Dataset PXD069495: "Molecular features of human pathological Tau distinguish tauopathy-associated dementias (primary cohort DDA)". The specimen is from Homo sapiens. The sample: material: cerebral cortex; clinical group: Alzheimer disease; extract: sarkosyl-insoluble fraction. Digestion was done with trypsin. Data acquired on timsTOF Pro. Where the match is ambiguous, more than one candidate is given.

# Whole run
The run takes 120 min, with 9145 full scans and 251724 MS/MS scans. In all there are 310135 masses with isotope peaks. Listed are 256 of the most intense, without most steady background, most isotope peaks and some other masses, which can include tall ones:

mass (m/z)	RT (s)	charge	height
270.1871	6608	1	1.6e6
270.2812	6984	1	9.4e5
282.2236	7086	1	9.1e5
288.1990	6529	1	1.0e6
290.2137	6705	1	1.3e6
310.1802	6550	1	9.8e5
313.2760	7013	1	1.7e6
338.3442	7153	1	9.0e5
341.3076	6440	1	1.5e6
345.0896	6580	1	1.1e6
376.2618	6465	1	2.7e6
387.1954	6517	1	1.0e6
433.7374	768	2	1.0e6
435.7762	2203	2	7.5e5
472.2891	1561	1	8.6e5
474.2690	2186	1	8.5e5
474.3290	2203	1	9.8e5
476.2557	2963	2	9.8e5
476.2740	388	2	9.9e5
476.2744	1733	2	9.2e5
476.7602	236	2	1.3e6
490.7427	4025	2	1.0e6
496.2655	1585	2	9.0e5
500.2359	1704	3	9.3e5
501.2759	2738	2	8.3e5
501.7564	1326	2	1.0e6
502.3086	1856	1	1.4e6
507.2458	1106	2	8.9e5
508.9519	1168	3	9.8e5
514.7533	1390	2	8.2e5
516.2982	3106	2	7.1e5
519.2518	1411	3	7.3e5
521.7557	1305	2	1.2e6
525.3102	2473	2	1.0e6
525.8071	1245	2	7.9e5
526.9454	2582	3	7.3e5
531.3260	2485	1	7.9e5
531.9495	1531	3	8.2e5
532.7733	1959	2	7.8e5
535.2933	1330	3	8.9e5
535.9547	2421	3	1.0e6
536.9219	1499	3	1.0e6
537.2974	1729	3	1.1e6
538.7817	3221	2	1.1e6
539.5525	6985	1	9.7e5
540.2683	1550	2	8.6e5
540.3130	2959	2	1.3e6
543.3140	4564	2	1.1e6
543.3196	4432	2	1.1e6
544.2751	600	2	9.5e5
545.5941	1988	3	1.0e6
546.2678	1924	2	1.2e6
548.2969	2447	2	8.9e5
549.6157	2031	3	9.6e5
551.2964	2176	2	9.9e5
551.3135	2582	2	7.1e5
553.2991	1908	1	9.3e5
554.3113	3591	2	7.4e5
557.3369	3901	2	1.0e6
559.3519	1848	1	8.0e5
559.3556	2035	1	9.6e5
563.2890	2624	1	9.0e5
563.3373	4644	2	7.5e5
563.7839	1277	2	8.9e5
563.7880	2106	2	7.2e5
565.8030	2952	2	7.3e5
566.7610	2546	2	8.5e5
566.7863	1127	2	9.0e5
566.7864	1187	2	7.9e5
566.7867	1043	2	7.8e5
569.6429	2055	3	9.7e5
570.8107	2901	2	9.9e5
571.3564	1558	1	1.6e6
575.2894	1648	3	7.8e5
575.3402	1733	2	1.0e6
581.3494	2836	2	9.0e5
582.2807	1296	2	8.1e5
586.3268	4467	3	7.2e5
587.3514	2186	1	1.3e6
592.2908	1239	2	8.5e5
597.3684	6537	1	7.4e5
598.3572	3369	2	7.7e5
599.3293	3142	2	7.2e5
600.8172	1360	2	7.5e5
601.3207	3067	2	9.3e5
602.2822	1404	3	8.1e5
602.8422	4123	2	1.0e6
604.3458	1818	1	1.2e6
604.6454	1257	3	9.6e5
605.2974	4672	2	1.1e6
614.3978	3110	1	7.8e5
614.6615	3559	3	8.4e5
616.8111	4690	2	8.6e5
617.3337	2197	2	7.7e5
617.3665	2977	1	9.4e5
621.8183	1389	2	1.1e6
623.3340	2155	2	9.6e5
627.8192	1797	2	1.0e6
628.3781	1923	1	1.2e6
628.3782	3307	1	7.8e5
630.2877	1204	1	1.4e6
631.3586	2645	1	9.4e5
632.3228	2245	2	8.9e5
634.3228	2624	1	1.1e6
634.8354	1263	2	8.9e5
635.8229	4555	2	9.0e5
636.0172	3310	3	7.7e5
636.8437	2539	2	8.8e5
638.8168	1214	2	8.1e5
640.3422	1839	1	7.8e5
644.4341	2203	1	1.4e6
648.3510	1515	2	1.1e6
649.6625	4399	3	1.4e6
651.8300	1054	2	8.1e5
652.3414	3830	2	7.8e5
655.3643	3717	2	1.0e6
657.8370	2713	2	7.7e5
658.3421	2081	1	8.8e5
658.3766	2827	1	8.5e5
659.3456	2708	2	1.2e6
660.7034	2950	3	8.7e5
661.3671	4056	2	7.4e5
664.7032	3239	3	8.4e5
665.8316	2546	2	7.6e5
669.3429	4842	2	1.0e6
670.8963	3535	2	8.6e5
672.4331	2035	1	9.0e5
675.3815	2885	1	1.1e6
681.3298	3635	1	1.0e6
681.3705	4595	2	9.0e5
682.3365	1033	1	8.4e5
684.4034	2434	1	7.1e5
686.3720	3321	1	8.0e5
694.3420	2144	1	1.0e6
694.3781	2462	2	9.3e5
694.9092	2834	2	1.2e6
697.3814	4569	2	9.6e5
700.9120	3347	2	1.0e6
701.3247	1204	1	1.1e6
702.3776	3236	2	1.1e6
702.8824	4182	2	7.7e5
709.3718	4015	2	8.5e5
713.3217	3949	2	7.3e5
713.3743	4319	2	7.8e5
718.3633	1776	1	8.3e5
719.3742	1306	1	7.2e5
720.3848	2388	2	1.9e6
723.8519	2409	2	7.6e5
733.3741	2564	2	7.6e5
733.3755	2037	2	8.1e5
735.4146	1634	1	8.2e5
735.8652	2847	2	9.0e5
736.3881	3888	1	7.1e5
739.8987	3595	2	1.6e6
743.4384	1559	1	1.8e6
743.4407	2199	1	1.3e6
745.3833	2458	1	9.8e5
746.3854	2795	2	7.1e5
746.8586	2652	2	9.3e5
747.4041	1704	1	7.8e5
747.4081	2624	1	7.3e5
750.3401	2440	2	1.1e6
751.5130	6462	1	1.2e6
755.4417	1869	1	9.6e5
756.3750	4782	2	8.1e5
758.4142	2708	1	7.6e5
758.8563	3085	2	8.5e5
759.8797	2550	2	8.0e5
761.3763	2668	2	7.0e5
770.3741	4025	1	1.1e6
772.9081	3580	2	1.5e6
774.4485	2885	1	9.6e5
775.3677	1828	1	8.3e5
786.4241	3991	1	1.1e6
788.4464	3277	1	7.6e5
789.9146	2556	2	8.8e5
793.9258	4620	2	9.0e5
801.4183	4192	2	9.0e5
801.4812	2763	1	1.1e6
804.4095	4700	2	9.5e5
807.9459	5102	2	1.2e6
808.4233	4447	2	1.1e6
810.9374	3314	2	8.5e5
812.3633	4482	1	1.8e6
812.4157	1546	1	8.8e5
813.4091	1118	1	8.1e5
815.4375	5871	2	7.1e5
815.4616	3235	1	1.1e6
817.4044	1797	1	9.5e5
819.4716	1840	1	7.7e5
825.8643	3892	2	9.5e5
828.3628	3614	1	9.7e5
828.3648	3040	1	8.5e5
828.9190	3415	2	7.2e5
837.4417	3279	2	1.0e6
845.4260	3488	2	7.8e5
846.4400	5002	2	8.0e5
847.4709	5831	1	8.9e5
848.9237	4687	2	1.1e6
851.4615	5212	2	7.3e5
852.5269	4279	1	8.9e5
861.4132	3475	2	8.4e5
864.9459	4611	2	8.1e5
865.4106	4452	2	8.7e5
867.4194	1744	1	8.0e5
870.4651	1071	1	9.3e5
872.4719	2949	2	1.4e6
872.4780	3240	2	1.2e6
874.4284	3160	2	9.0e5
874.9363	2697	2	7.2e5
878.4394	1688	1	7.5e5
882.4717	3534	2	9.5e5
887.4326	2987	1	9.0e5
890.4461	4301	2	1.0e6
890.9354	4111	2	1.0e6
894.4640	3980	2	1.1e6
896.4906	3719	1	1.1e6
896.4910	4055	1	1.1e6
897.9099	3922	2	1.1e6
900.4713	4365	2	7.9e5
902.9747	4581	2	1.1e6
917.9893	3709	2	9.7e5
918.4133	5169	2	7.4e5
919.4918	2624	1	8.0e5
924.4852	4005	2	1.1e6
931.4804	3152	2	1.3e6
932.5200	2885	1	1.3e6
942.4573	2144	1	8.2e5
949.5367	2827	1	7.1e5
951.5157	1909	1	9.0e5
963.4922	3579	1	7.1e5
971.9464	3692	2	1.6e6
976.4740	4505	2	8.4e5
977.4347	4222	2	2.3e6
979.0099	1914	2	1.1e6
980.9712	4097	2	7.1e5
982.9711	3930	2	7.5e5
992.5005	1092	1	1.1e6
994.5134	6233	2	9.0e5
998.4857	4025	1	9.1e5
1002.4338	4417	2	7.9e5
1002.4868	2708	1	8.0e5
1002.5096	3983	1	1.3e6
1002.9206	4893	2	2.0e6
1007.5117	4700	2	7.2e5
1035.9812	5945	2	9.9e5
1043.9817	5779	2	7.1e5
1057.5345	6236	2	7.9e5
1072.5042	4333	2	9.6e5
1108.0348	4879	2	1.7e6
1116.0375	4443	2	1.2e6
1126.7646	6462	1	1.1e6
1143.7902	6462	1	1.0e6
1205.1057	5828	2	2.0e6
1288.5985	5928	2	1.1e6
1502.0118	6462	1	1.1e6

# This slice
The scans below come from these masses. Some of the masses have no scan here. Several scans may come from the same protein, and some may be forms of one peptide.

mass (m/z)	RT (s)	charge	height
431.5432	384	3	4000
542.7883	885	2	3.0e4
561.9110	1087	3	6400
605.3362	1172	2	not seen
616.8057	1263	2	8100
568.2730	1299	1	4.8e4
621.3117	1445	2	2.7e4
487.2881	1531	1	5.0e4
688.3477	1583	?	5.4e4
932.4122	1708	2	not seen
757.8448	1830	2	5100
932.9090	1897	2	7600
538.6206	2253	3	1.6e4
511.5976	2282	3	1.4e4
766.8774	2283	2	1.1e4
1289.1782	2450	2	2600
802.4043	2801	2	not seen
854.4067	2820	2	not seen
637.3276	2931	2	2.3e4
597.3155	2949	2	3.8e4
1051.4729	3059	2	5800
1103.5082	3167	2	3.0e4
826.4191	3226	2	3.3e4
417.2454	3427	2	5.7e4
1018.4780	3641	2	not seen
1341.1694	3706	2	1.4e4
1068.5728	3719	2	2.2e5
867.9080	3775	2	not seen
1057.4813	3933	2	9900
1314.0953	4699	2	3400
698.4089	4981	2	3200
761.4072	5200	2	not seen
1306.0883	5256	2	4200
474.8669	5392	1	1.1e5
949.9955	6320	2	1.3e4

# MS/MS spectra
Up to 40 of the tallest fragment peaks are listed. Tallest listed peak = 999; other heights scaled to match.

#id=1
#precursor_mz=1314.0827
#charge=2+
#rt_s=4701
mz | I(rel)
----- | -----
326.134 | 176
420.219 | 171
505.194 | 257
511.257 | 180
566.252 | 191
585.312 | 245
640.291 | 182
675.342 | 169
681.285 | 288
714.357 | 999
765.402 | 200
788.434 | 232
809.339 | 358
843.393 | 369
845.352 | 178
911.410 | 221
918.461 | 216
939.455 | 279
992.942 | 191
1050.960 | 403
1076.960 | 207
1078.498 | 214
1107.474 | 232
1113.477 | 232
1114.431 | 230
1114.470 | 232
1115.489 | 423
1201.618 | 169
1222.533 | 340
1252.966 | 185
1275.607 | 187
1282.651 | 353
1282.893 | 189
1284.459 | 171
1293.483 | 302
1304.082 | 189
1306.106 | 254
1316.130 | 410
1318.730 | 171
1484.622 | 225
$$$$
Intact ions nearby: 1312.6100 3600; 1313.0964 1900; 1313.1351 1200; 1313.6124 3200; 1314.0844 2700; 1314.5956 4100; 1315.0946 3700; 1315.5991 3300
Peptide: SVNLDQWTAEQIQC(pam)MQDM(ox)GNTK
Confidence in the match: very likely, 90%
Matched peaks: 511.26 -> b5-H2O, 566.25 -> y5, 640.29 -> b6-NH3, 681.29 -> y6, 809.34 -> y7, 843.39 -> b7, 1107.47 -> y18++, 1114.43 -> y9

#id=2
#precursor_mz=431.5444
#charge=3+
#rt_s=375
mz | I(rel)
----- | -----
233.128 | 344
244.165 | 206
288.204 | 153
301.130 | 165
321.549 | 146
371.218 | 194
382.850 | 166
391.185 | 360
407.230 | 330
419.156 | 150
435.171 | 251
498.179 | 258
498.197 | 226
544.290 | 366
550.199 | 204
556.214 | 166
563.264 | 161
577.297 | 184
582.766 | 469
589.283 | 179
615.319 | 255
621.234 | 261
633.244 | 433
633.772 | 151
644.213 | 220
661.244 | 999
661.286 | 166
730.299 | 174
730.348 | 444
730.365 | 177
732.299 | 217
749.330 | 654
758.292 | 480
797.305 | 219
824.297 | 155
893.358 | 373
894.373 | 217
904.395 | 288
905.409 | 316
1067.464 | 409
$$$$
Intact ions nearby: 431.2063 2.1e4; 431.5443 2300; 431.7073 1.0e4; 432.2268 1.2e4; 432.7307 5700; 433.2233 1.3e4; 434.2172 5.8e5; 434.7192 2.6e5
Peptide: KPYC(pam)N(deam)AHYPK
Confidence in the match: near certain, 99%
Matched peaks: 244.17 -> y2, 407.23 -> y3, 435.17 -> internal PYC(pam), 498.18 -> internal C(pam)N(deam)AH, 544.29 -> y4, 550.20 -> internal PYC(pam)N(deam), 563.26 -> b4, 582.77 -> y9++, 615.32 -> y5, 621.23 -> internal PYC(pam)N(deam)A, 730.35 -> y6, 732.30 -> b6-NH3, 749.33 -> b6, 758.29 -> internal PYC(pam)N(deam)AH, 904.40 -> y7, 1067.46 -> y8

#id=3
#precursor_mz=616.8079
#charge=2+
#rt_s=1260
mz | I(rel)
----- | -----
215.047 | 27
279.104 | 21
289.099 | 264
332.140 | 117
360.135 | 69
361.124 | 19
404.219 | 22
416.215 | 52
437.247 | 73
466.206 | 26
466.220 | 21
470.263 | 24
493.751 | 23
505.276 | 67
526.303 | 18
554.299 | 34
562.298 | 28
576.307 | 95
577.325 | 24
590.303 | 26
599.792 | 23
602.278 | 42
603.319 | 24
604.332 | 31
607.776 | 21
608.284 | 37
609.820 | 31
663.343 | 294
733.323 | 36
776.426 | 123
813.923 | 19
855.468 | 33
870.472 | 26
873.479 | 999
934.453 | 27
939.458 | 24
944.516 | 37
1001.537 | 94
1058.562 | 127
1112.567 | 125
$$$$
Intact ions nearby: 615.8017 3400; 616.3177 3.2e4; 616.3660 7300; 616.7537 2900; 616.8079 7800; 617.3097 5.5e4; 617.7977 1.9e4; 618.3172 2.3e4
Peptide: C(pam)GGAPLSATTQR
Confidence in the match: near certain, 99%
Matched peaks: 289.10 -> b3, 332.14 -> a4, 360.14 -> b4, 404.22 -> y3, 437.25 -> y8++, 470.26 -> internal PLSAT, 505.28 -> y4, 576.31 -> y5, 608.28 -> prec-NH3++, 663.34 -> y6, 776.43 -> y7, 855.47 -> y8-H2O, 873.48 -> y8, 944.52 -> y9, 1001.54 -> y10, 1058.56 -> y11

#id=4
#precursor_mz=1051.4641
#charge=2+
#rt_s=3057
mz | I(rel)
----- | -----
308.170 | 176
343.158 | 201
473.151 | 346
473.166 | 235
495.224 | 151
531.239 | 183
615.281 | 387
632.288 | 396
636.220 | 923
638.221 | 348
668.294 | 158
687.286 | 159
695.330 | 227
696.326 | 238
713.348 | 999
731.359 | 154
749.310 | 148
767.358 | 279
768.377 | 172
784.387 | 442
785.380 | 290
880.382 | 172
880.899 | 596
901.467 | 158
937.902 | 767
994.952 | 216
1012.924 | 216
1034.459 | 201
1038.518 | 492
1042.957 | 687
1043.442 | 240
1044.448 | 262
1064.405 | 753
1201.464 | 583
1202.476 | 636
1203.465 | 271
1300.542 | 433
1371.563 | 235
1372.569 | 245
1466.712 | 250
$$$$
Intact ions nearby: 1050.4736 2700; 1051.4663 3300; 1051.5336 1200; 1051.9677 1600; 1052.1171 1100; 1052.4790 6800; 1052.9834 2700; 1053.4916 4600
Peptide: NLDSTTVAIHDEEIY(ph)C(pam)K
Confidence in the match: toss-up, 60%
Matched peaks: 343.16 -> b3, 531.24 -> b5, 632.29 -> b6, 713.35 -> b7-H2O, 731.36 -> b7, 784.39 -> b8-H2O, 785.38 -> b8-NH3, 880.38 -> y14++, 937.90 -> y15++, 1042.96 -> prec-NH3++, 1300.54 -> y9, 1371.56 -> y10, 1372.57 -> y10 isotope

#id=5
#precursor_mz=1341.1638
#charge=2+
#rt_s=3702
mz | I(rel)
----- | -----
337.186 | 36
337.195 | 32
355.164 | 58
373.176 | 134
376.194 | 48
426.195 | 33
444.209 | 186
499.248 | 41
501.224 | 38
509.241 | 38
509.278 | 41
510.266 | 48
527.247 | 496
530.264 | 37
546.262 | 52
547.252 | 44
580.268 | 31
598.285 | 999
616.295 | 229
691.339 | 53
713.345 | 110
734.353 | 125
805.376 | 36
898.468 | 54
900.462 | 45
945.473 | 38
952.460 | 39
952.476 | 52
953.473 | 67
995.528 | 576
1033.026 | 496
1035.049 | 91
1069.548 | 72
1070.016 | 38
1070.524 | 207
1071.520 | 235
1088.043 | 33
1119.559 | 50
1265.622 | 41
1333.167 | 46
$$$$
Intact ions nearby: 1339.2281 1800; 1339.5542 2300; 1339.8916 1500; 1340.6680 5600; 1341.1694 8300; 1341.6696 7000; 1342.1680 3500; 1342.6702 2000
Peptide: (carb)-SATAATAPPAAPAGEGGPPAPPPNLTSNR
Confidence in the match: long shot, 35%
Matched peaks: 337.19 -> internal APPA, 355.16 -> internal PAGE, 376.19 -> y3, 546.26 -> b6, 898.47 -> y8, 900.46 -> y19++, 953.47 -> b11, 995.53 -> y9, 1033.03 -> y22++

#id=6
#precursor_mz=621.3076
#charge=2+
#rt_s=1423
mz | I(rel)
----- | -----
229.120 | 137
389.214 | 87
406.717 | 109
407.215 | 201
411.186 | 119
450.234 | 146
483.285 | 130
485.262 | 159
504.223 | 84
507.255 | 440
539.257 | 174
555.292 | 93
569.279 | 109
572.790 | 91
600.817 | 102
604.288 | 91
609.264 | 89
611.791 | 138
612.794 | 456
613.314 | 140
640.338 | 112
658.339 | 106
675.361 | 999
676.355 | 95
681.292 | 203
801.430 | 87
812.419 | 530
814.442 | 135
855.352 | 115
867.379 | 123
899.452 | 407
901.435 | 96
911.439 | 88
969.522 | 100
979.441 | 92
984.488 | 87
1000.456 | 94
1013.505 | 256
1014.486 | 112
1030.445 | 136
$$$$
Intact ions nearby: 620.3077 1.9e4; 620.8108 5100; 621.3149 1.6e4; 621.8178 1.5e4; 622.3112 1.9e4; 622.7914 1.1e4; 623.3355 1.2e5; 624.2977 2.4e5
Peptide: DLNSHNC(pam)LVR
Confidence in the match: near certain, 99%
Matched peaks: 229.12 -> b2, 406.72 -> y6++, 450.23 -> y7++, 507.26 -> y8++, 555.29 -> y9-NH3++, 612.79 -> prec-NH3++, 658.34 -> y5-NH3, 675.36 -> y5, 681.29 -> b6, 812.42 -> y6, 855.35 -> b7, 899.45 -> y7, 1013.51 -> y8

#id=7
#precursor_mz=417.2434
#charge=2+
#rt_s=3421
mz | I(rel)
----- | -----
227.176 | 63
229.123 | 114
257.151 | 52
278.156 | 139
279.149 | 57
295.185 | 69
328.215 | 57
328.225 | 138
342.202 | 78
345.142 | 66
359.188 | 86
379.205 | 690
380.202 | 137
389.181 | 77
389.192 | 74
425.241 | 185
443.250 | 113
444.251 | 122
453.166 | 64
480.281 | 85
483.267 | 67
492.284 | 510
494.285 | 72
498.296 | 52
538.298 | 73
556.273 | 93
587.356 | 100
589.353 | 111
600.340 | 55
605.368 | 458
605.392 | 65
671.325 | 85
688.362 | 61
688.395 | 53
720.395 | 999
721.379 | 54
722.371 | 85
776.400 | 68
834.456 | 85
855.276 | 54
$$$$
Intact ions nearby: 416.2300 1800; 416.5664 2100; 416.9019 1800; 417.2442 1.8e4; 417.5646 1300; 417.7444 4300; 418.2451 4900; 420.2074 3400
Peptide: DLLTLMK
Confidence in the match: long shot, 25%
Next best: LLDT(-h2o)VYK - long shot, 20%
Matched peaks (best match): 278.16 -> y2, 328.23 -> internal LLT, 342.20 -> b3, 425.24 -> b4-H2O, 443.25 -> b4, 492.28 -> y4, 587.36 -> y5-H2O, 605.37 -> y5

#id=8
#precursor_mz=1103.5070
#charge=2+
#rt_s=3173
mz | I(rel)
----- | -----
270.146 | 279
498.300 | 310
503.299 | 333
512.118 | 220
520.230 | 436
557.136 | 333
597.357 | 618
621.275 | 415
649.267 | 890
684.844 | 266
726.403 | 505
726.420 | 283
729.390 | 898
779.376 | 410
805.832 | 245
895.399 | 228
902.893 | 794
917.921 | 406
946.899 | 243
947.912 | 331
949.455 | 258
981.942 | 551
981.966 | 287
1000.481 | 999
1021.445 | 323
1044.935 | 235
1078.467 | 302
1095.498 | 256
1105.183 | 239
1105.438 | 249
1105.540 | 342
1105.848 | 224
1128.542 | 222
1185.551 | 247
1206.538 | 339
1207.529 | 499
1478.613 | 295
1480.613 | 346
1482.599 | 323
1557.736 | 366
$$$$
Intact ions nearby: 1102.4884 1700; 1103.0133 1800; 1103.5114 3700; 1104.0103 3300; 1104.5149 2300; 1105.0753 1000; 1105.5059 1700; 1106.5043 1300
Peptide: MIQM(ox)EPQFGGAPC(pam)PETVQR
Confidence in the match: likely, 80%
Next best: M(ox)IQMEPQFGGAPC(pam)PETVQR - long shot, 10%
Matched peaks (best match): 503.30 -> y4, 520.23 -> b4, 621.28 -> a5, 649.27 -> b5, 729.39 -> y6, 779.38 -> y14++, 1000.48 -> y8, 1021.45 -> b8, 1078.47 -> b9, 1128.54 -> y10, 1185.55 -> y11, 1206.54 -> b11, 1557.74 -> y14

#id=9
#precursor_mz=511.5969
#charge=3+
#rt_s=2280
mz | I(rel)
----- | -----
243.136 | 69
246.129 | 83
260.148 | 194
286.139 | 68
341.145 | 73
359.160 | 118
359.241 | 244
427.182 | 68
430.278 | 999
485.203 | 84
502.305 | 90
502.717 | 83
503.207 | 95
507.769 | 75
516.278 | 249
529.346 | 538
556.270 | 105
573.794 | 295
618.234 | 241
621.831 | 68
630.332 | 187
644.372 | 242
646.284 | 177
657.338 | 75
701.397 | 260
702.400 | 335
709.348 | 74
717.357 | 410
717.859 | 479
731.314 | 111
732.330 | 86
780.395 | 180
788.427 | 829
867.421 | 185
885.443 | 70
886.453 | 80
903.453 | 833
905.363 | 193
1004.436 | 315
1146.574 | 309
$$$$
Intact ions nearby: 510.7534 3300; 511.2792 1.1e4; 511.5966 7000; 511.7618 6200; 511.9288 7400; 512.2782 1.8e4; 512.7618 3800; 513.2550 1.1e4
Peptide: VC(pam)IDKDSGDVAALR
Confidence in the match: near certain, 99%
Matched peaks: 246.13 -> a2, 286.14 -> internal DVA, 359.16 -> internal DKD, 359.24 -> y3, 430.28 -> y4, 502.72 -> b9++, 507.77 -> y10-NH3++, 516.28 -> y10++, 529.35 -> y5, 573.79 -> y11++, 630.33 -> b5, 644.37 -> y6, 701.40 -> y7, 717.36 -> y13++, 717.86 -> y13++ isotope, 788.43 -> y8, 885.44 -> y9-H2O, 903.45 -> y9, 1004.44 -> b9, 1146.57 -> y11

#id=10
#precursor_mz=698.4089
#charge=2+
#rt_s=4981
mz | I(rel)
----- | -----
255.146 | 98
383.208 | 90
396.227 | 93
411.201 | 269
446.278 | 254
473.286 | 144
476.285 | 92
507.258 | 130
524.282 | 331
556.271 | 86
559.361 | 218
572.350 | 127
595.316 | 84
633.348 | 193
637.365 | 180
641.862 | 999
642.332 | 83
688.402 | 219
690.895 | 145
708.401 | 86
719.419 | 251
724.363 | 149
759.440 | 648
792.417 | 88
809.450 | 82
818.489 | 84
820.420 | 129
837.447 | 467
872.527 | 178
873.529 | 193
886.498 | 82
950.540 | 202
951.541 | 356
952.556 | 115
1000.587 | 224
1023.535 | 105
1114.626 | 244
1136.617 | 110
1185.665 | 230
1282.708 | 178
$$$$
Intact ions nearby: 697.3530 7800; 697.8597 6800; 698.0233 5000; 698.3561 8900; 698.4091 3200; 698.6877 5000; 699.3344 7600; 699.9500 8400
Peptide: IPANQLAELWLK
Confidence in the match: near certain, 99%
Matched peaks: 396.23 -> b4, 411.20 -> internal PANQ, 446.28 -> y3, 507.26 -> b5-NH3, 524.28 -> b5, 559.36 -> y4, 595.32 -> internal PANQLA, 633.35 -> y11-NH3++, 637.37 -> b6, 641.86 -> y11++, 688.40 -> y5, 708.40 -> b7, 759.44 -> y6, 809.45 -> a8, 820.42 -> b8-NH3, 837.45 -> b8, 872.53 -> y7, 873.53 -> y7 isotope, 950.54 -> b9, 1000.59 -> y8, 1114.63 -> y9, 1136.62 -> b10, 1185.67 -> y10, 1282.71 -> y11

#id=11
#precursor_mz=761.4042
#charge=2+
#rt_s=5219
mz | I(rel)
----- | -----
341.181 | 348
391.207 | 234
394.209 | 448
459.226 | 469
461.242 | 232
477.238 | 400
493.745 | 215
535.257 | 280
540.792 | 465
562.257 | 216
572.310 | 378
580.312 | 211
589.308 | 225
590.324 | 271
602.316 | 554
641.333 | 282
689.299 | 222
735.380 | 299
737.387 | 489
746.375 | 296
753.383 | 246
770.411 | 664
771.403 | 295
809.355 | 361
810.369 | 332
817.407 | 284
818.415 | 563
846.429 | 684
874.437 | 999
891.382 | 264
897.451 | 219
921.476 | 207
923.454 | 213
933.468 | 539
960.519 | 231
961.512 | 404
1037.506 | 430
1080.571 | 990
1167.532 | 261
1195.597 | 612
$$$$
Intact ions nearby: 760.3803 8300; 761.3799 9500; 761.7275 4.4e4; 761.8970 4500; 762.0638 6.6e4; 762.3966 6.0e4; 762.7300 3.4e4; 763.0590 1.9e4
Peptide: NLVDPFVEVSFAGK
Confidence in the match: toss-up, 60%
Matched peaks: 459.23 -> internal VDPF, 540.79 -> y10++, 572.31 -> internal PFVEV, 589.31 -> y11-H2O++, 590.32 -> y6-H2O, 737.39 -> y7, 897.45 -> b8-NH3, 1080.57 -> y10, 1195.60 -> y11

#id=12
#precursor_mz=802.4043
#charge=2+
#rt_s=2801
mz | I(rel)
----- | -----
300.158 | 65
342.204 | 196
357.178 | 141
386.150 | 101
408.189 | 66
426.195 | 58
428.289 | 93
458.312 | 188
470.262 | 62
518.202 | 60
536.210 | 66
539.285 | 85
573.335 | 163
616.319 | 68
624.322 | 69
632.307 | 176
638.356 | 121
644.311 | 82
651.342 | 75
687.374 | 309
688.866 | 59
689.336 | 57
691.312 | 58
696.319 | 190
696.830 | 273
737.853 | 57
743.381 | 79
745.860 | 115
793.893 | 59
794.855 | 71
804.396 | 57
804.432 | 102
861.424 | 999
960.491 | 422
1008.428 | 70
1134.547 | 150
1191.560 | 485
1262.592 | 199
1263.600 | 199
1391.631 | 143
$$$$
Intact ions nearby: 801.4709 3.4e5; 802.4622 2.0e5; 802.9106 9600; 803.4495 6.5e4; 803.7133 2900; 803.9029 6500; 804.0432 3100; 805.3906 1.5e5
Peptide: IVEAGC(pam)VC(pam)NDAVIR
Confidence in the match: near certain, 99%
Matched peaks: 300.16 -> internal VEA, 342.20 -> b3, 357.18 -> internal VEAG, 458.31 -> y4, 470.26 -> b5, 573.34 -> y5, 644.31 -> b6, 687.37 -> y6, 696.32 -> y12++, 743.38 -> b7, 745.86 -> y13++, 793.89 -> prec-NH3++, 861.42 -> y7, 960.49 -> y8, 1134.55 -> y9, 1191.56 -> y10, 1262.59 -> y11, 1263.60 -> y11 isotope, 1391.63 -> y12

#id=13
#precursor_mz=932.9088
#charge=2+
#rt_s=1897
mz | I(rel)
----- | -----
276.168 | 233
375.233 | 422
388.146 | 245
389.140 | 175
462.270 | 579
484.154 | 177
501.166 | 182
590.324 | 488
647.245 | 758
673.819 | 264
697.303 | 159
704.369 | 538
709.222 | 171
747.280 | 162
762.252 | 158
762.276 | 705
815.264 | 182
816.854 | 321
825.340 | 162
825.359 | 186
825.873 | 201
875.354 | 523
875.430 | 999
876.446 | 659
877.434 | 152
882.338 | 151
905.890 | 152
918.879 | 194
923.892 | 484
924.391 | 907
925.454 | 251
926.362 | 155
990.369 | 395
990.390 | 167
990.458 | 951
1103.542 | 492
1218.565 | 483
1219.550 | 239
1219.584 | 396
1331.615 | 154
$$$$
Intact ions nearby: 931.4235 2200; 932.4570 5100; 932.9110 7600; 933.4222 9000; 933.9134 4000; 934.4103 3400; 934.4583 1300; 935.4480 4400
Peptide: SQGDMQDLN(deam)GNNQSVTR
Confidence in the match: near certain, 99%
Matched peaks: 276.17 -> y2, 375.23 -> y3, 388.15 -> b4, 462.27 -> y4, 590.32 -> y5, 647.25 -> b6, 673.82 -> y12++, 704.37 -> y6, 762.28 -> b7, 816.85 -> y15-NH3++, 825.36 -> y15++, 875.35 -> b8, 875.43 -> y8, 923.89 -> prec-H2O++, 924.39 -> prec-NH3++, 990.39 -> b9, 990.46 -> y9, 1103.54 -> y10, 1218.57 -> y11

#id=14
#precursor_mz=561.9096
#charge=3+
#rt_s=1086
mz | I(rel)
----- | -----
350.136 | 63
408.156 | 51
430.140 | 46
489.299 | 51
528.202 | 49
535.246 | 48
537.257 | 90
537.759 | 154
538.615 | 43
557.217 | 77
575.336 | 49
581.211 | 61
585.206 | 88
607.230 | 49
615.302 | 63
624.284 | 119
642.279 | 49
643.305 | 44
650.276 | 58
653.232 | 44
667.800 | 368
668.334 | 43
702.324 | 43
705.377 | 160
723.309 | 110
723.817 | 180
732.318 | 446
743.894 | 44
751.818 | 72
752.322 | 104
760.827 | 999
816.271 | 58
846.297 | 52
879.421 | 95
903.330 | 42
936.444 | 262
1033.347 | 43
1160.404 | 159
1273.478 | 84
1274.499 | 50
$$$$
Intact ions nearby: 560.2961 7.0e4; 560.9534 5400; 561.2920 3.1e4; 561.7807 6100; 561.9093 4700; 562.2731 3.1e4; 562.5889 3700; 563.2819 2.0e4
Peptide: YGESC(pam)HGC(pam)SEQITK
Confidence in the match: near certain, 99%
Matched peaks: 350.14 -> b3, 489.30 -> y4, 537.26 -> y9++, 624.28 -> y10++, 653.23 -> b11-H2O++, 667.80 -> y11++, 705.38 -> y6, 723.31 -> y12-H2O++, 723.82 -> y12-H2O++ isotope, 732.32 -> y12++, 751.82 -> y13-H2O++, 752.32 -> y13-NH3++, 760.83 -> y13++, 879.42 -> y7, 936.44 -> y8

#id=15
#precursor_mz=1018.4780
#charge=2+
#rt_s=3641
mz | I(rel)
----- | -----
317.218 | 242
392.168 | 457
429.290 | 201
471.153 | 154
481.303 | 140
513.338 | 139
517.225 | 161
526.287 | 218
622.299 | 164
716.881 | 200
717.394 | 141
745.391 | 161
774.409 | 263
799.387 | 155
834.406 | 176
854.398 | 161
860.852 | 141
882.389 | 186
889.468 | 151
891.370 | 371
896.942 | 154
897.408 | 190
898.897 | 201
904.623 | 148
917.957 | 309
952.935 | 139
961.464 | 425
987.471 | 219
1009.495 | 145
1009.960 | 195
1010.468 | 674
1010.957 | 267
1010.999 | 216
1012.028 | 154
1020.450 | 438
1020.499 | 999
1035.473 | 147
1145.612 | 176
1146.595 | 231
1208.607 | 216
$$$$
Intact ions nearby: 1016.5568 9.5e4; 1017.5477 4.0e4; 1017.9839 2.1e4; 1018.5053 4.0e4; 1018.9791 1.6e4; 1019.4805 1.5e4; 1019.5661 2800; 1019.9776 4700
Peptide: NPN(deam)GYC(pam)GLGGTGVSC(pam)PVGIK
Confidence in the match: toss-up, 40%
Matched peaks: 317.22 -> y3, 513.34 -> y5, 745.39 -> y15++, 774.41 -> y7, 891.37 -> b8, 952.94 -> y19-NH3++, 961.46 -> y19++, 1009.50 -> prec-H2O++, 1009.96 -> prec-NH3++, 1145.61 -> y12

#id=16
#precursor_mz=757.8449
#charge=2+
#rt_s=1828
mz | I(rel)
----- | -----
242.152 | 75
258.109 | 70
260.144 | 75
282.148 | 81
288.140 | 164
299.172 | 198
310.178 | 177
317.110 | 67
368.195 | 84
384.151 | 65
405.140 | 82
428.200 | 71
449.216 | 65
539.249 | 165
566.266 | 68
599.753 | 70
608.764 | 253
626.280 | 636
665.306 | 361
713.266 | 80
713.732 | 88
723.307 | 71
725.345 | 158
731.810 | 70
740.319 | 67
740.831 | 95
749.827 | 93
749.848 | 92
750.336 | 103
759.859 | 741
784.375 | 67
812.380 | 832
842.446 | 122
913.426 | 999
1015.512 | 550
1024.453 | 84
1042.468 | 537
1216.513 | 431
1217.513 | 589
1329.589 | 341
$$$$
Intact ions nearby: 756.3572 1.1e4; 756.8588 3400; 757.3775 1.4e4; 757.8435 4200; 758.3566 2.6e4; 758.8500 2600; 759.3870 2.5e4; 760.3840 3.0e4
Peptide: GQLC(pam)ETSVSNDYK
Confidence in the match: near certain, 99%
Matched peaks: 242.15 -> internal QL, 260.14 -> internal LC(pam)-CO, 282.15 -> b3-NH3, 288.14 -> internal LC(pam), 299.17 -> b3, 310.18 -> y2, 317.11 -> internal SND, 539.25 -> y4, 599.75 -> y10-H2O++, 608.76 -> y10++, 626.28 -> y5, 665.31 -> y11++, 725.35 -> y6, 812.38 -> y7, 913.43 -> y8, 1024.45 -> y9-H2O, 1042.47 -> y9, 1216.51 -> y10, 1217.51 -> y10 isotope, 1329.59 -> y11

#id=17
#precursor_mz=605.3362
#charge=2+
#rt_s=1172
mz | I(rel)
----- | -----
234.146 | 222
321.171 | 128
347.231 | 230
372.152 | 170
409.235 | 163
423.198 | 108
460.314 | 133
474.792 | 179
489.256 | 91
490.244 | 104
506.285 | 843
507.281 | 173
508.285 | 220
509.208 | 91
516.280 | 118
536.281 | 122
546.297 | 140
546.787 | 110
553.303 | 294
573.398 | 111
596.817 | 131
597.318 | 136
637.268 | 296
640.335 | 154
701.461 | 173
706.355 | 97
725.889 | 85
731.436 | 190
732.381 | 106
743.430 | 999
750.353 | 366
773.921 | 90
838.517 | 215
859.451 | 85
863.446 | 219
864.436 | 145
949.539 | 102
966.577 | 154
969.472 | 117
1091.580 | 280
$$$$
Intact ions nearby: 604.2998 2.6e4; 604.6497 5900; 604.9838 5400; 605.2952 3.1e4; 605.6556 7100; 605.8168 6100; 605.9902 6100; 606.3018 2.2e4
Peptide: NEQHQLILSK
Confidence in the match: near certain, 99%
Matched peaks: 234.15 -> y2, 347.23 -> y3, 372.15 -> b3, 460.31 -> y4, 474.79 -> y8-H2O++, 509.21 -> b4, 573.40 -> y5, 596.82 -> prec-NH3++, 597.32 -> prec-NH3++ isotope, 637.27 -> b5, 701.46 -> y6, 750.35 -> b6, 838.52 -> y7, 863.45 -> b7, 949.54 -> y8-NH3, 966.58 -> y8

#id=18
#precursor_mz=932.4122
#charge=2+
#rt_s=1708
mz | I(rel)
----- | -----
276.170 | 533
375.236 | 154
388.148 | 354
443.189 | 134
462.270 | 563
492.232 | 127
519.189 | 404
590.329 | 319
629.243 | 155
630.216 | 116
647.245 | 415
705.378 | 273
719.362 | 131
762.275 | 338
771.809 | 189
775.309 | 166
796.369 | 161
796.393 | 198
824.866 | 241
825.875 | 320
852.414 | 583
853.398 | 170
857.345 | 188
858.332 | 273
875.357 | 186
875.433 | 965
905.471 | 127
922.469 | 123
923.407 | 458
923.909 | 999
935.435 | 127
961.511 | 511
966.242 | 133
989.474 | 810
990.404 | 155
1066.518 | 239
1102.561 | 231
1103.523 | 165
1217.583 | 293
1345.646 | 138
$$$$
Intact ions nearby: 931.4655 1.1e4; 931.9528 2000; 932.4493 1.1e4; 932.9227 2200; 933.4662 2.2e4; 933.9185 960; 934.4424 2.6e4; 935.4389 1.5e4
Compared with scan 13, this peptide measures about 0.99 Da lighter. Recurring here: that scan's b6, b7, b8, y2, y3, y4, y5 and y8. Shifted by that mass, divided by the ion's charge: that scan's y9 to 989.47, y10 to 1102.56, y11 to 1217.58, y15++ to 824.87.
Peptide: SQGDMQDLNGNNQSVTR
Confidence in the match: near certain, 99%
Matched peaks: 276.17 -> y2, 375.24 -> y3, 388.15 -> b4, 462.27 -> y4, 519.19 -> b5, 590.33 -> y5, 629.24 -> b6-H2O, 630.22 -> b6-NH3, 647.25 -> b6, 762.28 -> b7, 796.37 -> y14++, 824.87 -> y15++, 857.35 -> b8-H2O, 858.33 -> b8-NH3, 875.36 -> b8, 875.43 -> y8, 923.41 -> prec-H2O++, 923.91 -> prec-NH3++, 989.47 -> y9, 1102.56 -> y10, 1217.58 -> y11, 1345.65 -> y12

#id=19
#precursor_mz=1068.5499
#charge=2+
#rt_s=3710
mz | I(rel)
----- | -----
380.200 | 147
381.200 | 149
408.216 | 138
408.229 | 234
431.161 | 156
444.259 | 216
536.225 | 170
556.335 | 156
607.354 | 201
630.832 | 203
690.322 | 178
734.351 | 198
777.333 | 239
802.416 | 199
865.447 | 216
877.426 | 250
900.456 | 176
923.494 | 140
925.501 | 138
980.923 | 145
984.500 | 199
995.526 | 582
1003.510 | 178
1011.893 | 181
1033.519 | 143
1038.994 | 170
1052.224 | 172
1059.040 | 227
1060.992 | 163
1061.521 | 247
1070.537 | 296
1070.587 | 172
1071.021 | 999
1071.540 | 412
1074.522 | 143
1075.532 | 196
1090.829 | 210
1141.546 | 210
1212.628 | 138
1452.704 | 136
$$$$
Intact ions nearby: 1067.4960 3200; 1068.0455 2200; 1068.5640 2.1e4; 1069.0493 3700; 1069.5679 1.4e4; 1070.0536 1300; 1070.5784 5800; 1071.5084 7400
Peptide: APPAAPAGEGGPPAPPPNLTSNR
Confidence in the match: likely, 65%
Matched peaks: 408.23 -> b5, 630.83 -> y12++, 900.46 -> y19++, 984.50 -> y21++, 995.53 -> y9, 1070.54 -> b13, 1141.55 -> b14

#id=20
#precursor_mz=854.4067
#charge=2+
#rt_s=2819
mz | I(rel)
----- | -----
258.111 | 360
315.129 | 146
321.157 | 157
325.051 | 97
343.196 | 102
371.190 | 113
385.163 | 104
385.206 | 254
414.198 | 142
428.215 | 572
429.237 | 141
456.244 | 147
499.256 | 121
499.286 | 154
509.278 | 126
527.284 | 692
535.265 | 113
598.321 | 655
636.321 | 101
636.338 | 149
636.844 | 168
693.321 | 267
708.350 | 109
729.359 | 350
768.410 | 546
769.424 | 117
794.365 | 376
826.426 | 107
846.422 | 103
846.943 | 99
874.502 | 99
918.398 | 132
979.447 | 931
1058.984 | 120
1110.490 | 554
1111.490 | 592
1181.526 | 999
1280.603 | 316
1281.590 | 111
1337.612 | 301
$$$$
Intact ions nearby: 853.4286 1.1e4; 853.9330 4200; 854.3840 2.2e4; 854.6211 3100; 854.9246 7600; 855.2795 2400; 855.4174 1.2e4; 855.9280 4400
Peptide: AADIGVAMGQTGTDVC(pam)K
Confidence in the match: near certain, 99%
Matched peaks: 258.11 -> b3, 321.16 -> y2, 343.20 -> a4, 371.19 -> b4, 385.21 -> internal DIGV, 428.22 -> b5, 499.29 -> a6, 509.28 -> b6-H2O, 527.28 -> b6, 535.27 -> y4, 598.32 -> b7, 693.32 -> y6, 729.36 -> b8, 794.37 -> y7, 979.45 -> y9, 1110.49 -> y10, 1111.49 -> y10 isotope, 1181.53 -> y11, 1280.60 -> y12, 1337.61 -> y13

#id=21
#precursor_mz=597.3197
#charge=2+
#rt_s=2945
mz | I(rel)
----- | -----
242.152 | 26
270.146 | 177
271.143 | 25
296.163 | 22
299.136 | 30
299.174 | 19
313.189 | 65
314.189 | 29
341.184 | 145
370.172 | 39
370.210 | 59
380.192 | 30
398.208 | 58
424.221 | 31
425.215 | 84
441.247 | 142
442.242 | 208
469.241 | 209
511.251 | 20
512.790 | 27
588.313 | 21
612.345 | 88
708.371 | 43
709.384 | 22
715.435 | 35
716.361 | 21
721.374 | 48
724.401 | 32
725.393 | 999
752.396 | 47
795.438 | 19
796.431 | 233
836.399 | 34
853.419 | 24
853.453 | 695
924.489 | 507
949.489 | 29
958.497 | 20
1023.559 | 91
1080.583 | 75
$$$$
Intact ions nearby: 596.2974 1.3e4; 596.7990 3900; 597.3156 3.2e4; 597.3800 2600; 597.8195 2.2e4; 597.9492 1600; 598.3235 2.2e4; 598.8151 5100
Peptide: no peptide assigned

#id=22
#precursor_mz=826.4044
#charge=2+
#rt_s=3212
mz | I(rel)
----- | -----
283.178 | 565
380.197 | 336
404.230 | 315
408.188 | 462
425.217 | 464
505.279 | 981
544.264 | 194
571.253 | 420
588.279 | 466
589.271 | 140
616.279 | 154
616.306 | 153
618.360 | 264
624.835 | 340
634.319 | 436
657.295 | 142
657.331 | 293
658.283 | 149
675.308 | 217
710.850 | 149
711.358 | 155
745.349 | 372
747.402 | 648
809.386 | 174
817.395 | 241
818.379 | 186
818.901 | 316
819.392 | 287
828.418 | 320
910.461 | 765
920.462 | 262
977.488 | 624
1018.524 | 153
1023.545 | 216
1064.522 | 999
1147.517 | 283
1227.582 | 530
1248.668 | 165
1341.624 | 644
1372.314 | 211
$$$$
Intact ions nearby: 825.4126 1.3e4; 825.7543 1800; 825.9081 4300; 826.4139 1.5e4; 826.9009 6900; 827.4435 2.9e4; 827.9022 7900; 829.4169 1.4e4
Peptide: GPGVNYSGC(pam)QITWAK
Confidence in the match: near certain, 99%
Matched peaks: 404.23 -> y3, 408.19 -> b5-NH3, 425.22 -> b5, 505.28 -> y4, 571.25 -> b6-NH3, 588.28 -> b6, 618.36 -> y5, 657.30 -> b7-H2O, 658.28 -> b7-NH3, 675.31 -> b7, 817.40 -> prec-H2O++, 920.46 -> y7, 977.49 -> y8, 1064.52 -> y9, 1147.52 -> b11, 1227.58 -> y10, 1341.62 -> y11

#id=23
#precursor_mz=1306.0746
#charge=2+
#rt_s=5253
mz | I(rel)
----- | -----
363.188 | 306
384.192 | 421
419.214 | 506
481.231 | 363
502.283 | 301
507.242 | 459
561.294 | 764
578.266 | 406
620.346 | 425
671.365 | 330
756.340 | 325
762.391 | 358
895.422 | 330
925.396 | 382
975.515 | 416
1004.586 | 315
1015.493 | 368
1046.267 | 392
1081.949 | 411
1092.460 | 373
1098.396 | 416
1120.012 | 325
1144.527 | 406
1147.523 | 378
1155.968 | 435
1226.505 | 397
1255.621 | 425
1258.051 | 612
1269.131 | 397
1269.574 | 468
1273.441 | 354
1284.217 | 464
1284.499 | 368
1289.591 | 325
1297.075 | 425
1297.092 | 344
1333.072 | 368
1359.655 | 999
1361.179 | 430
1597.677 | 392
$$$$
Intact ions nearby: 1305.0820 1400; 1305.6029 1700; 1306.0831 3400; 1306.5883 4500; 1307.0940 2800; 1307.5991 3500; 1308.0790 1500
Peptide: SVNLDQWTAEQIQC(pam)MQDMGNTK
Confidence in the match: toss-up, 60%
Matched peaks: 1015.49 -> b9, 1144.53 -> b10, 1226.51 -> y10, 1297.08 -> prec-H2O++

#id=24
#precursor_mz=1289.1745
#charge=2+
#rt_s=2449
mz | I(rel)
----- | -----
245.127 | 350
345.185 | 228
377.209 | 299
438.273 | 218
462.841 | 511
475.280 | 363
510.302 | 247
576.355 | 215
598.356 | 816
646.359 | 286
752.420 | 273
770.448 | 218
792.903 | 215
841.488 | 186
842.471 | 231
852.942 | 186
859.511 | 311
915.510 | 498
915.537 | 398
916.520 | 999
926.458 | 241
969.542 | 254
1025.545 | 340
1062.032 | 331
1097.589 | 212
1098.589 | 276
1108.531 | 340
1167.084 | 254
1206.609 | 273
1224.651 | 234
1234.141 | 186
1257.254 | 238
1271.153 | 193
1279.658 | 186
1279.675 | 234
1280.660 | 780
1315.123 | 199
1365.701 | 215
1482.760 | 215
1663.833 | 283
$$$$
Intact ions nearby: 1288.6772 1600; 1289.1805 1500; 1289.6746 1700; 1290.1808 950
Peptide: LLQTAATAAQQGGQANHPTAAVVTEK isolated at M+1
Confidence in the match: toss-up, 40%
Next best: LLQTAATAAQQ(deam)GGQANHPTAAVVTEK - long shot, 20%; LLQTAATAAQQGGQAN(deam)HPTAAVVTEK - long shot, 15%; LLQTAATAAQQGGQ(deam)ANHPTAAVVTEK - long shot, 5%
Matched peaks (best match): 377.21 -> y3, 438.27 -> b4-H2O, 510.30 -> b5-NH3, 598.36 -> b6, 752.42 -> b8-H2O, 770.45 -> b8, 841.49 -> b9, 915.51 -> y9, 916.52 -> y9 isotope, 969.54 -> b10, 1097.59 -> b11, 1098.59 -> b11 isotope, 1167.08 -> y24-NH3++, 1206.61 -> b25-H2O++, 1279.68 -> prec-H2O++, 1365.70 -> y13

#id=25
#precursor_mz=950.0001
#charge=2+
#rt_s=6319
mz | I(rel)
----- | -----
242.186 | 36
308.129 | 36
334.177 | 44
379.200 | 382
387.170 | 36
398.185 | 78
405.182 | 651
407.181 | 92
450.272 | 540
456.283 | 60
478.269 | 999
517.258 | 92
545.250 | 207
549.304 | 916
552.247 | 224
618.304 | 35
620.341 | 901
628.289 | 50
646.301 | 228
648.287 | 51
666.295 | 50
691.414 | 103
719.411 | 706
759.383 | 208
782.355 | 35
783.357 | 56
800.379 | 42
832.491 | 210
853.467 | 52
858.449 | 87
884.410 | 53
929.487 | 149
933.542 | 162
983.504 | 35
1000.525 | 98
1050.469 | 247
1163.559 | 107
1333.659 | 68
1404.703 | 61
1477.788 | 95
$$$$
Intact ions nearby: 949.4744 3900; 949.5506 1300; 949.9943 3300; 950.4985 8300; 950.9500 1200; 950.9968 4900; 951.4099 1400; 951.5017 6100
Peptide: unidentified

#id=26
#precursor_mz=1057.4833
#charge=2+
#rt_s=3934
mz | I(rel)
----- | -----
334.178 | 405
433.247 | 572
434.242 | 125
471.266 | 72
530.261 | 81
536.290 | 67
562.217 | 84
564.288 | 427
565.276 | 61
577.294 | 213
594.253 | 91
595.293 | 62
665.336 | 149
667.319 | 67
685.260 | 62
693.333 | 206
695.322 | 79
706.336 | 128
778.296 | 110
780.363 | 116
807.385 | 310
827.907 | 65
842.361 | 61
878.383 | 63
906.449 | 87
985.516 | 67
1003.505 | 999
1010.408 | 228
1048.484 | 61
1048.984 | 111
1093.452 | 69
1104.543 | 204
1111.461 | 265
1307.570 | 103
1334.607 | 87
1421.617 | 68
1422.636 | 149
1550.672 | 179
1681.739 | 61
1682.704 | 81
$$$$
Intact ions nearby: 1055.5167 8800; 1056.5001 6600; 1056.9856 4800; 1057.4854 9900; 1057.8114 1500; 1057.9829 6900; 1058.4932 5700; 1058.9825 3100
Peptide: GIYVMESDDTPVTESDLSR
Confidence in the match: near certain, 99%
Matched peaks: 334.18 -> b3, 433.25 -> b4, 536.29 -> a5, 564.29 -> b5, 577.29 -> y5, 665.34 -> a6, 693.33 -> b6, 706.34 -> y6, 780.36 -> b7, 807.39 -> y7, 906.45 -> y8, 1003.51 -> y9, 1010.41 -> b9, 1048.48 -> prec-H2O++, 1048.98 -> prec-NH3++, 1093.45 -> b10-H2O, 1104.54 -> y10, 1111.46 -> b10, 1307.57 -> b12, 1334.61 -> y12, 1421.62 -> y13, 1550.67 -> y14, 1681.74 -> y15

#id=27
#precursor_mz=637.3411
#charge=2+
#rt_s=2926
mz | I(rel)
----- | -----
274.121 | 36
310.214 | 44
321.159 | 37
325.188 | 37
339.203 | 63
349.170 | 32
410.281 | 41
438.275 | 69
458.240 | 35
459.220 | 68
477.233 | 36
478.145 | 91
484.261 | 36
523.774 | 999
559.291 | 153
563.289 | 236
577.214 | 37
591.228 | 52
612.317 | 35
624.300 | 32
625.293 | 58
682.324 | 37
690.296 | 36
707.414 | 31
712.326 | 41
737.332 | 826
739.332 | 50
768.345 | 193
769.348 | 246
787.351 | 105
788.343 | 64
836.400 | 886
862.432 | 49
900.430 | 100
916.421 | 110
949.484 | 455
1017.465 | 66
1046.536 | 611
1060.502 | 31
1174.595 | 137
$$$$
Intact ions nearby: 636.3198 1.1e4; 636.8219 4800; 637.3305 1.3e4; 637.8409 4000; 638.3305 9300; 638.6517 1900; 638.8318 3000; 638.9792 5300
Peptide: VGAPLVC(pam)C(pam)EIK
Confidence in the match: near certain, 99%
Matched peaks: 274.12 -> internal VC(pam), 310.21 -> internal PLV, 325.19 -> b4, 339.20 -> internal GAPL, 438.28 -> b5, 478.15 -> internal C(pam)C(pam)E, 484.26 -> internal PLVC(pam), 523.77 -> y8++, 559.29 -> y9++, 563.29 -> y4, 577.21 -> internal VC(pam)C(pam)E, 591.23 -> internal C(pam)C(pam)EI, 737.33 -> y5, 787.35 -> internal PLVC(pam)C(pam)E, 836.40 -> y6, 949.48 -> y7, 1046.54 -> y8, 1174.60 -> y10

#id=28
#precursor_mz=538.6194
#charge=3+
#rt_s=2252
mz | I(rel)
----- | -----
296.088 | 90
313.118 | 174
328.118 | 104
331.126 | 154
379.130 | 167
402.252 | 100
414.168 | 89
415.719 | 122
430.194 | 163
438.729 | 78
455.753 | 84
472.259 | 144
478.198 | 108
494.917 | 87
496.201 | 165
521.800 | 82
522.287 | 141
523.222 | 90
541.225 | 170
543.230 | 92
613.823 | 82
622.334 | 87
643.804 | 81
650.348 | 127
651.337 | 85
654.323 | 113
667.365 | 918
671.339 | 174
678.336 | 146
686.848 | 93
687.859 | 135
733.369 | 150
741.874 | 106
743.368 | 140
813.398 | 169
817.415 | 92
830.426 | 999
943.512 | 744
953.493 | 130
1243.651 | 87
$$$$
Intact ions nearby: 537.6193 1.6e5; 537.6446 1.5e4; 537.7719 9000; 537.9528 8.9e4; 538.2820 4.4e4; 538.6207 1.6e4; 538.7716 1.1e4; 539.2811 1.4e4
Peptide: LQESNVLYQHNLR
Confidence in the match: near certain, 99%
Matched peaks: 313.12 -> internal ESN-H2O, 331.13 -> internal ESN, 402.25 -> y3, 415.72 -> y6++, 430.19 -> internal ESNV, 472.26 -> y7++, 521.80 -> y8++, 522.29 -> y4-NH3, 543.23 -> internal YQHN, 613.82 -> y10-NH3++, 622.33 -> y10++, 650.35 -> y5-NH3, 667.37 -> y5, 671.34 -> b6, 678.34 -> y11-NH3++, 686.85 -> y11++, 741.87 -> y12-H2O++, 813.40 -> y6-NH3, 830.43 -> y6, 943.51 -> y7, 1243.65 -> y10

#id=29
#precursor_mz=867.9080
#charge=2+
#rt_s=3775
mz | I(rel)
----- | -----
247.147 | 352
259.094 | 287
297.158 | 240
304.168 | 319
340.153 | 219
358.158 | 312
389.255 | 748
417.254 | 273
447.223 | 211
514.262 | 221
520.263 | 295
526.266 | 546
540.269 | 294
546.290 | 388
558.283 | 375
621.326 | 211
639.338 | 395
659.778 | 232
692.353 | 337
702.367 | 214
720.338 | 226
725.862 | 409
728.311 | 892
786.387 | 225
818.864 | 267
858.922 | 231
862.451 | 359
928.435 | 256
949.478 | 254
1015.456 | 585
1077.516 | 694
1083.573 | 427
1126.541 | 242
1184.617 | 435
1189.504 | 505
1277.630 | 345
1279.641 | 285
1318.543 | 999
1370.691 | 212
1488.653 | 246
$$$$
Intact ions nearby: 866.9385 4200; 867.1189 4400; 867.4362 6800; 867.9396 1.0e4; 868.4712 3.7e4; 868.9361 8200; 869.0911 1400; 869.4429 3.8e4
Peptide: VFGIEC(pam)SSISDYSEK
Confidence in the match: near certain, 99%
Matched peaks: 247.15 -> b2, 304.17 -> b3, 389.26 -> a4, 417.25 -> b4, 447.22 -> internal FGIE, 546.29 -> b5, 659.78 -> y11++, 720.34 -> b6, 728.31 -> y6, 928.44 -> y8, 1015.46 -> y9, 1189.50 -> y10, 1318.54 -> y11, 1488.65 -> y13

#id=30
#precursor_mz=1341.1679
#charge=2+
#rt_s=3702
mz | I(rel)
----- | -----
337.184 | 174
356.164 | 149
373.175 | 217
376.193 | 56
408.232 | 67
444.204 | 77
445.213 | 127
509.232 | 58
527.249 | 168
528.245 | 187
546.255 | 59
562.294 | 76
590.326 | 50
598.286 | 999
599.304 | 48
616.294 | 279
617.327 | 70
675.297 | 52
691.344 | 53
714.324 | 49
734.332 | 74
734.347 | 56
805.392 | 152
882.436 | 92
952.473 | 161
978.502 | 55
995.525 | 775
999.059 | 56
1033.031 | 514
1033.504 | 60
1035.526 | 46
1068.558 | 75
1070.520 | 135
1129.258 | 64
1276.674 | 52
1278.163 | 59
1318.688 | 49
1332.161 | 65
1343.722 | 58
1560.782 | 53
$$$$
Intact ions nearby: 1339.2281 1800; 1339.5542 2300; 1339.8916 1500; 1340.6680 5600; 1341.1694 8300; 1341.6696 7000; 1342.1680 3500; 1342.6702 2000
Peptide: (carb)-SATAATAPPAAPAGEGGPPAPPPNLTSNR
Confidence in the match: long shot, 35%
Matched peaks: 376.19 -> y3, 445.21 -> b5, 528.25 -> b6-H2O, 546.26 -> b6, 590.33 -> y5, 882.44 -> b10, 978.50 -> y9-NH3, 995.53 -> y9, 1033.03 -> y22++, 1068.56 -> y23++, 1332.16 -> prec-H2O++, 1560.78 -> y16

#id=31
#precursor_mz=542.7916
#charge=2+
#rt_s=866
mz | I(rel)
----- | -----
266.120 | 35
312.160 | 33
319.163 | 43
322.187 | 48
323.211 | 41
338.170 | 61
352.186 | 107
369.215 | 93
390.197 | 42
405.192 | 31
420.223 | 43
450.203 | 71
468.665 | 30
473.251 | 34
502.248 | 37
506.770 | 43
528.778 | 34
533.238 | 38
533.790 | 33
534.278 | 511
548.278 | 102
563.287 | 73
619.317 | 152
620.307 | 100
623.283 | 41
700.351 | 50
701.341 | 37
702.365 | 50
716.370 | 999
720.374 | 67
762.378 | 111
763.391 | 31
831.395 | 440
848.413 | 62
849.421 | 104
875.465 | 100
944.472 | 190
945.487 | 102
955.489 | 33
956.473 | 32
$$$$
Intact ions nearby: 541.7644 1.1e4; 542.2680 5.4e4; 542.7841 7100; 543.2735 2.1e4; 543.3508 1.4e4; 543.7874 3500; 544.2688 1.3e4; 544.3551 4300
Peptide: (fo)-NLIPAAAGSSR
Confidence in the match: long shot, 20%
Next best: AHIAQLC(pam)EK isolated at M+1 - long shot, 10%
Matched peaks (best match): 352.19 -> b3-NH3, 369.22 -> b3, 533.79 -> prec-H2O++, 534.28 -> prec-NH3++, 548.28 -> y6, 619.32 -> y7, 716.37 -> y8

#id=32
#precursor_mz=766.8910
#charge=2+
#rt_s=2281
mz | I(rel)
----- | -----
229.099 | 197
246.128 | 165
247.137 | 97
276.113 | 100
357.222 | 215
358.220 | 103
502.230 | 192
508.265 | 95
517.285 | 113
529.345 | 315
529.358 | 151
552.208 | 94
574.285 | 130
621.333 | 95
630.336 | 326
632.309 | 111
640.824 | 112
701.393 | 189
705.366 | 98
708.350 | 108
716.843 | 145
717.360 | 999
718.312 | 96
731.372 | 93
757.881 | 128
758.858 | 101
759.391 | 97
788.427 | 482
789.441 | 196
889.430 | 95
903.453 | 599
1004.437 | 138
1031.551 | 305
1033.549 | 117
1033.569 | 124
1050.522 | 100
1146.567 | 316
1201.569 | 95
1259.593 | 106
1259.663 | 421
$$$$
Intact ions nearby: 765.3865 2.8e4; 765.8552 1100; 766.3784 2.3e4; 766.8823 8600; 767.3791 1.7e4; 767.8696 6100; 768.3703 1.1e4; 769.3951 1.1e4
Same neutral mass as scan 9, in a different charge state and at about the same time. Shared peaks include that scan's b5, b9, y5, y7, y8, y9, y11 and y13++.
Peptide: VC(pam)IDKDSGDVAALR
Confidence in the match: near certain, 99%
Matched peaks: 246.13 -> a2, 502.23 -> b4, 529.35 -> y5, 621.33 -> y12-H2O++, 630.34 -> b5, 701.39 -> y7, 708.35 -> y13-H2O++, 717.36 -> y13++, 757.88 -> prec-H2O++, 788.43 -> y8, 903.45 -> y9, 1004.44 -> b9, 1031.55 -> y10, 1146.57 -> y11, 1259.66 -> y12

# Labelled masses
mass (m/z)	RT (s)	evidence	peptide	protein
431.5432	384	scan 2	KPYC(pam)N(deam)AHYPK	NEBL (or a close relative)
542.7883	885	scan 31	(fo)-NLIPAAAGSSR (only a guess)	PLXNA3, if the peptide is right
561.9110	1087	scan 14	YGESC(pam)HGC(pam)SEQITK	LIMK1
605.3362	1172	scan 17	NEQHQLILSK	SMAP1
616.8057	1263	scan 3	C(pam)GGAPLSATTQR	ACSL3
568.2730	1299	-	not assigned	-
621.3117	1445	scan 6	DLNSHNC(pam)LVR	LIMK1
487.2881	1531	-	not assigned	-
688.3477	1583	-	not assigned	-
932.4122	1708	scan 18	SQGDMQDLNGNNQSVTR	STAT3
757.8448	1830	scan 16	GQLC(pam)ETSVSNDYK	PRMT8
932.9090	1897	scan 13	SQGDMQDLN(deam)GNNQSVTR	STAT3
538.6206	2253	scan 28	LQESNVLYQHNLR	STAT3
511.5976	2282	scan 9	VC(pam)IDKDSGDVAALR	STAT3
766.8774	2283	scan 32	VC(pam)IDKDSGDVAALR	STAT3
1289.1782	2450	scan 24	LLQTAATAAQQGGQANHPTAAVVTEK isolated at M+1 (modification uncertain)	STAT3
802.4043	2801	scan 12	IVEAGC(pam)VC(pam)NDAVIR	ATP2C1
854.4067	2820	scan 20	AADIGVAMGQTGTDVC(pam)K	ATP2C1
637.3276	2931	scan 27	VGAPLVC(pam)C(pam)EIK	ACSL3
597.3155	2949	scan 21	not assigned	-
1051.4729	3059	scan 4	NLDSTTVAIHDEEIY(ph)C(pam)K (uncertain)	CSRP2, if the peptide is right
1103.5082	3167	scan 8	MIQM(ox)EPQFGGAPC(pam)PETVQR (site uncertain)	SPON1
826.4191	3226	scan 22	GPGVNYSGC(pam)QITWAK	STAT3
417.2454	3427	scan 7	DLLTLMK (only a guess)	-
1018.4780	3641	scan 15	NPN(deam)GYC(pam)GLGGTGVSC(pam)PVGIK (only a guess)	MSRA, if the peptide is right
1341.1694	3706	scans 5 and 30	(carb)-SATAATAPPAAPAGEGGPPAPPPNLTSNR (only a guess)	VAMP2, if the peptide is right
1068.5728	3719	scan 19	APPAAPAGEGGPPAPPPNLTSNR (uncertain)	VAMP2, if the peptide is right
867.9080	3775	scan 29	VFGIEC(pam)SSISDYSEK	PRMT8
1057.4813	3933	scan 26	GIYVMESDDTPVTESDLSR	CAMSAP1
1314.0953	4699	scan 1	SVNLDQWTAEQIQC(pam)MQDM(ox)GNTK	SMAP1
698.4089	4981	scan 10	IPANQLAELWLK	MYOF
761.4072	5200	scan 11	NLVDPFVEVSFAGK (uncertain)	MYOF (or a close relative), if the peptide is right
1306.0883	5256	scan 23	SVNLDQWTAEQIQC(pam)MQDMGNTK (uncertain)	SMAP1, if the peptide is right
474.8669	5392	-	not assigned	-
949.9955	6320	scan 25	not assigned	-

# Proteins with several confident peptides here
- Scans 1 and 17: 2 peptides of Stromal membrane-associated protein 1 (SMAP1, Q8IYB5). These scans cover residues 14-23 and 72-93 of its 467 residues. Scan 23 may belong here too.
- Scans 3 and 27: 2 peptides of Fatty acid CoA ligase Acsl3 (ACSL3, O95573). These scans cover residues 450-461 and 497-507 of its 720 residues.
- Scans 6 and 14: 2 peptides of LIM domain kinase 1 (LIMK1, P53667). These scans cover residues 80-93 and 460-469 of its 647 residues.
- Scans 9, 13, 18, 22, 24, 28 and 32: 5 peptides of Signal transducer and activator of transcription 3 (STAT3, P40763). These scans cover residues 72-84, 115-140, 181-197, 366-379 and 534-548 of its 770 residues.
- Scans 12 and 20: 2 peptides of Calcium-transporting ATPase type 2C member 1 (ATP2C1, P98194). These scans cover residues 404-417 and 654-670 of its 919 residues.
- Scans 16 and 29: 2 peptides of Protein arginine N-methyltransferase 8 (PRMT8, Q9NR22). These scans cover residues 137-151 and 380-392 of its 394 residues.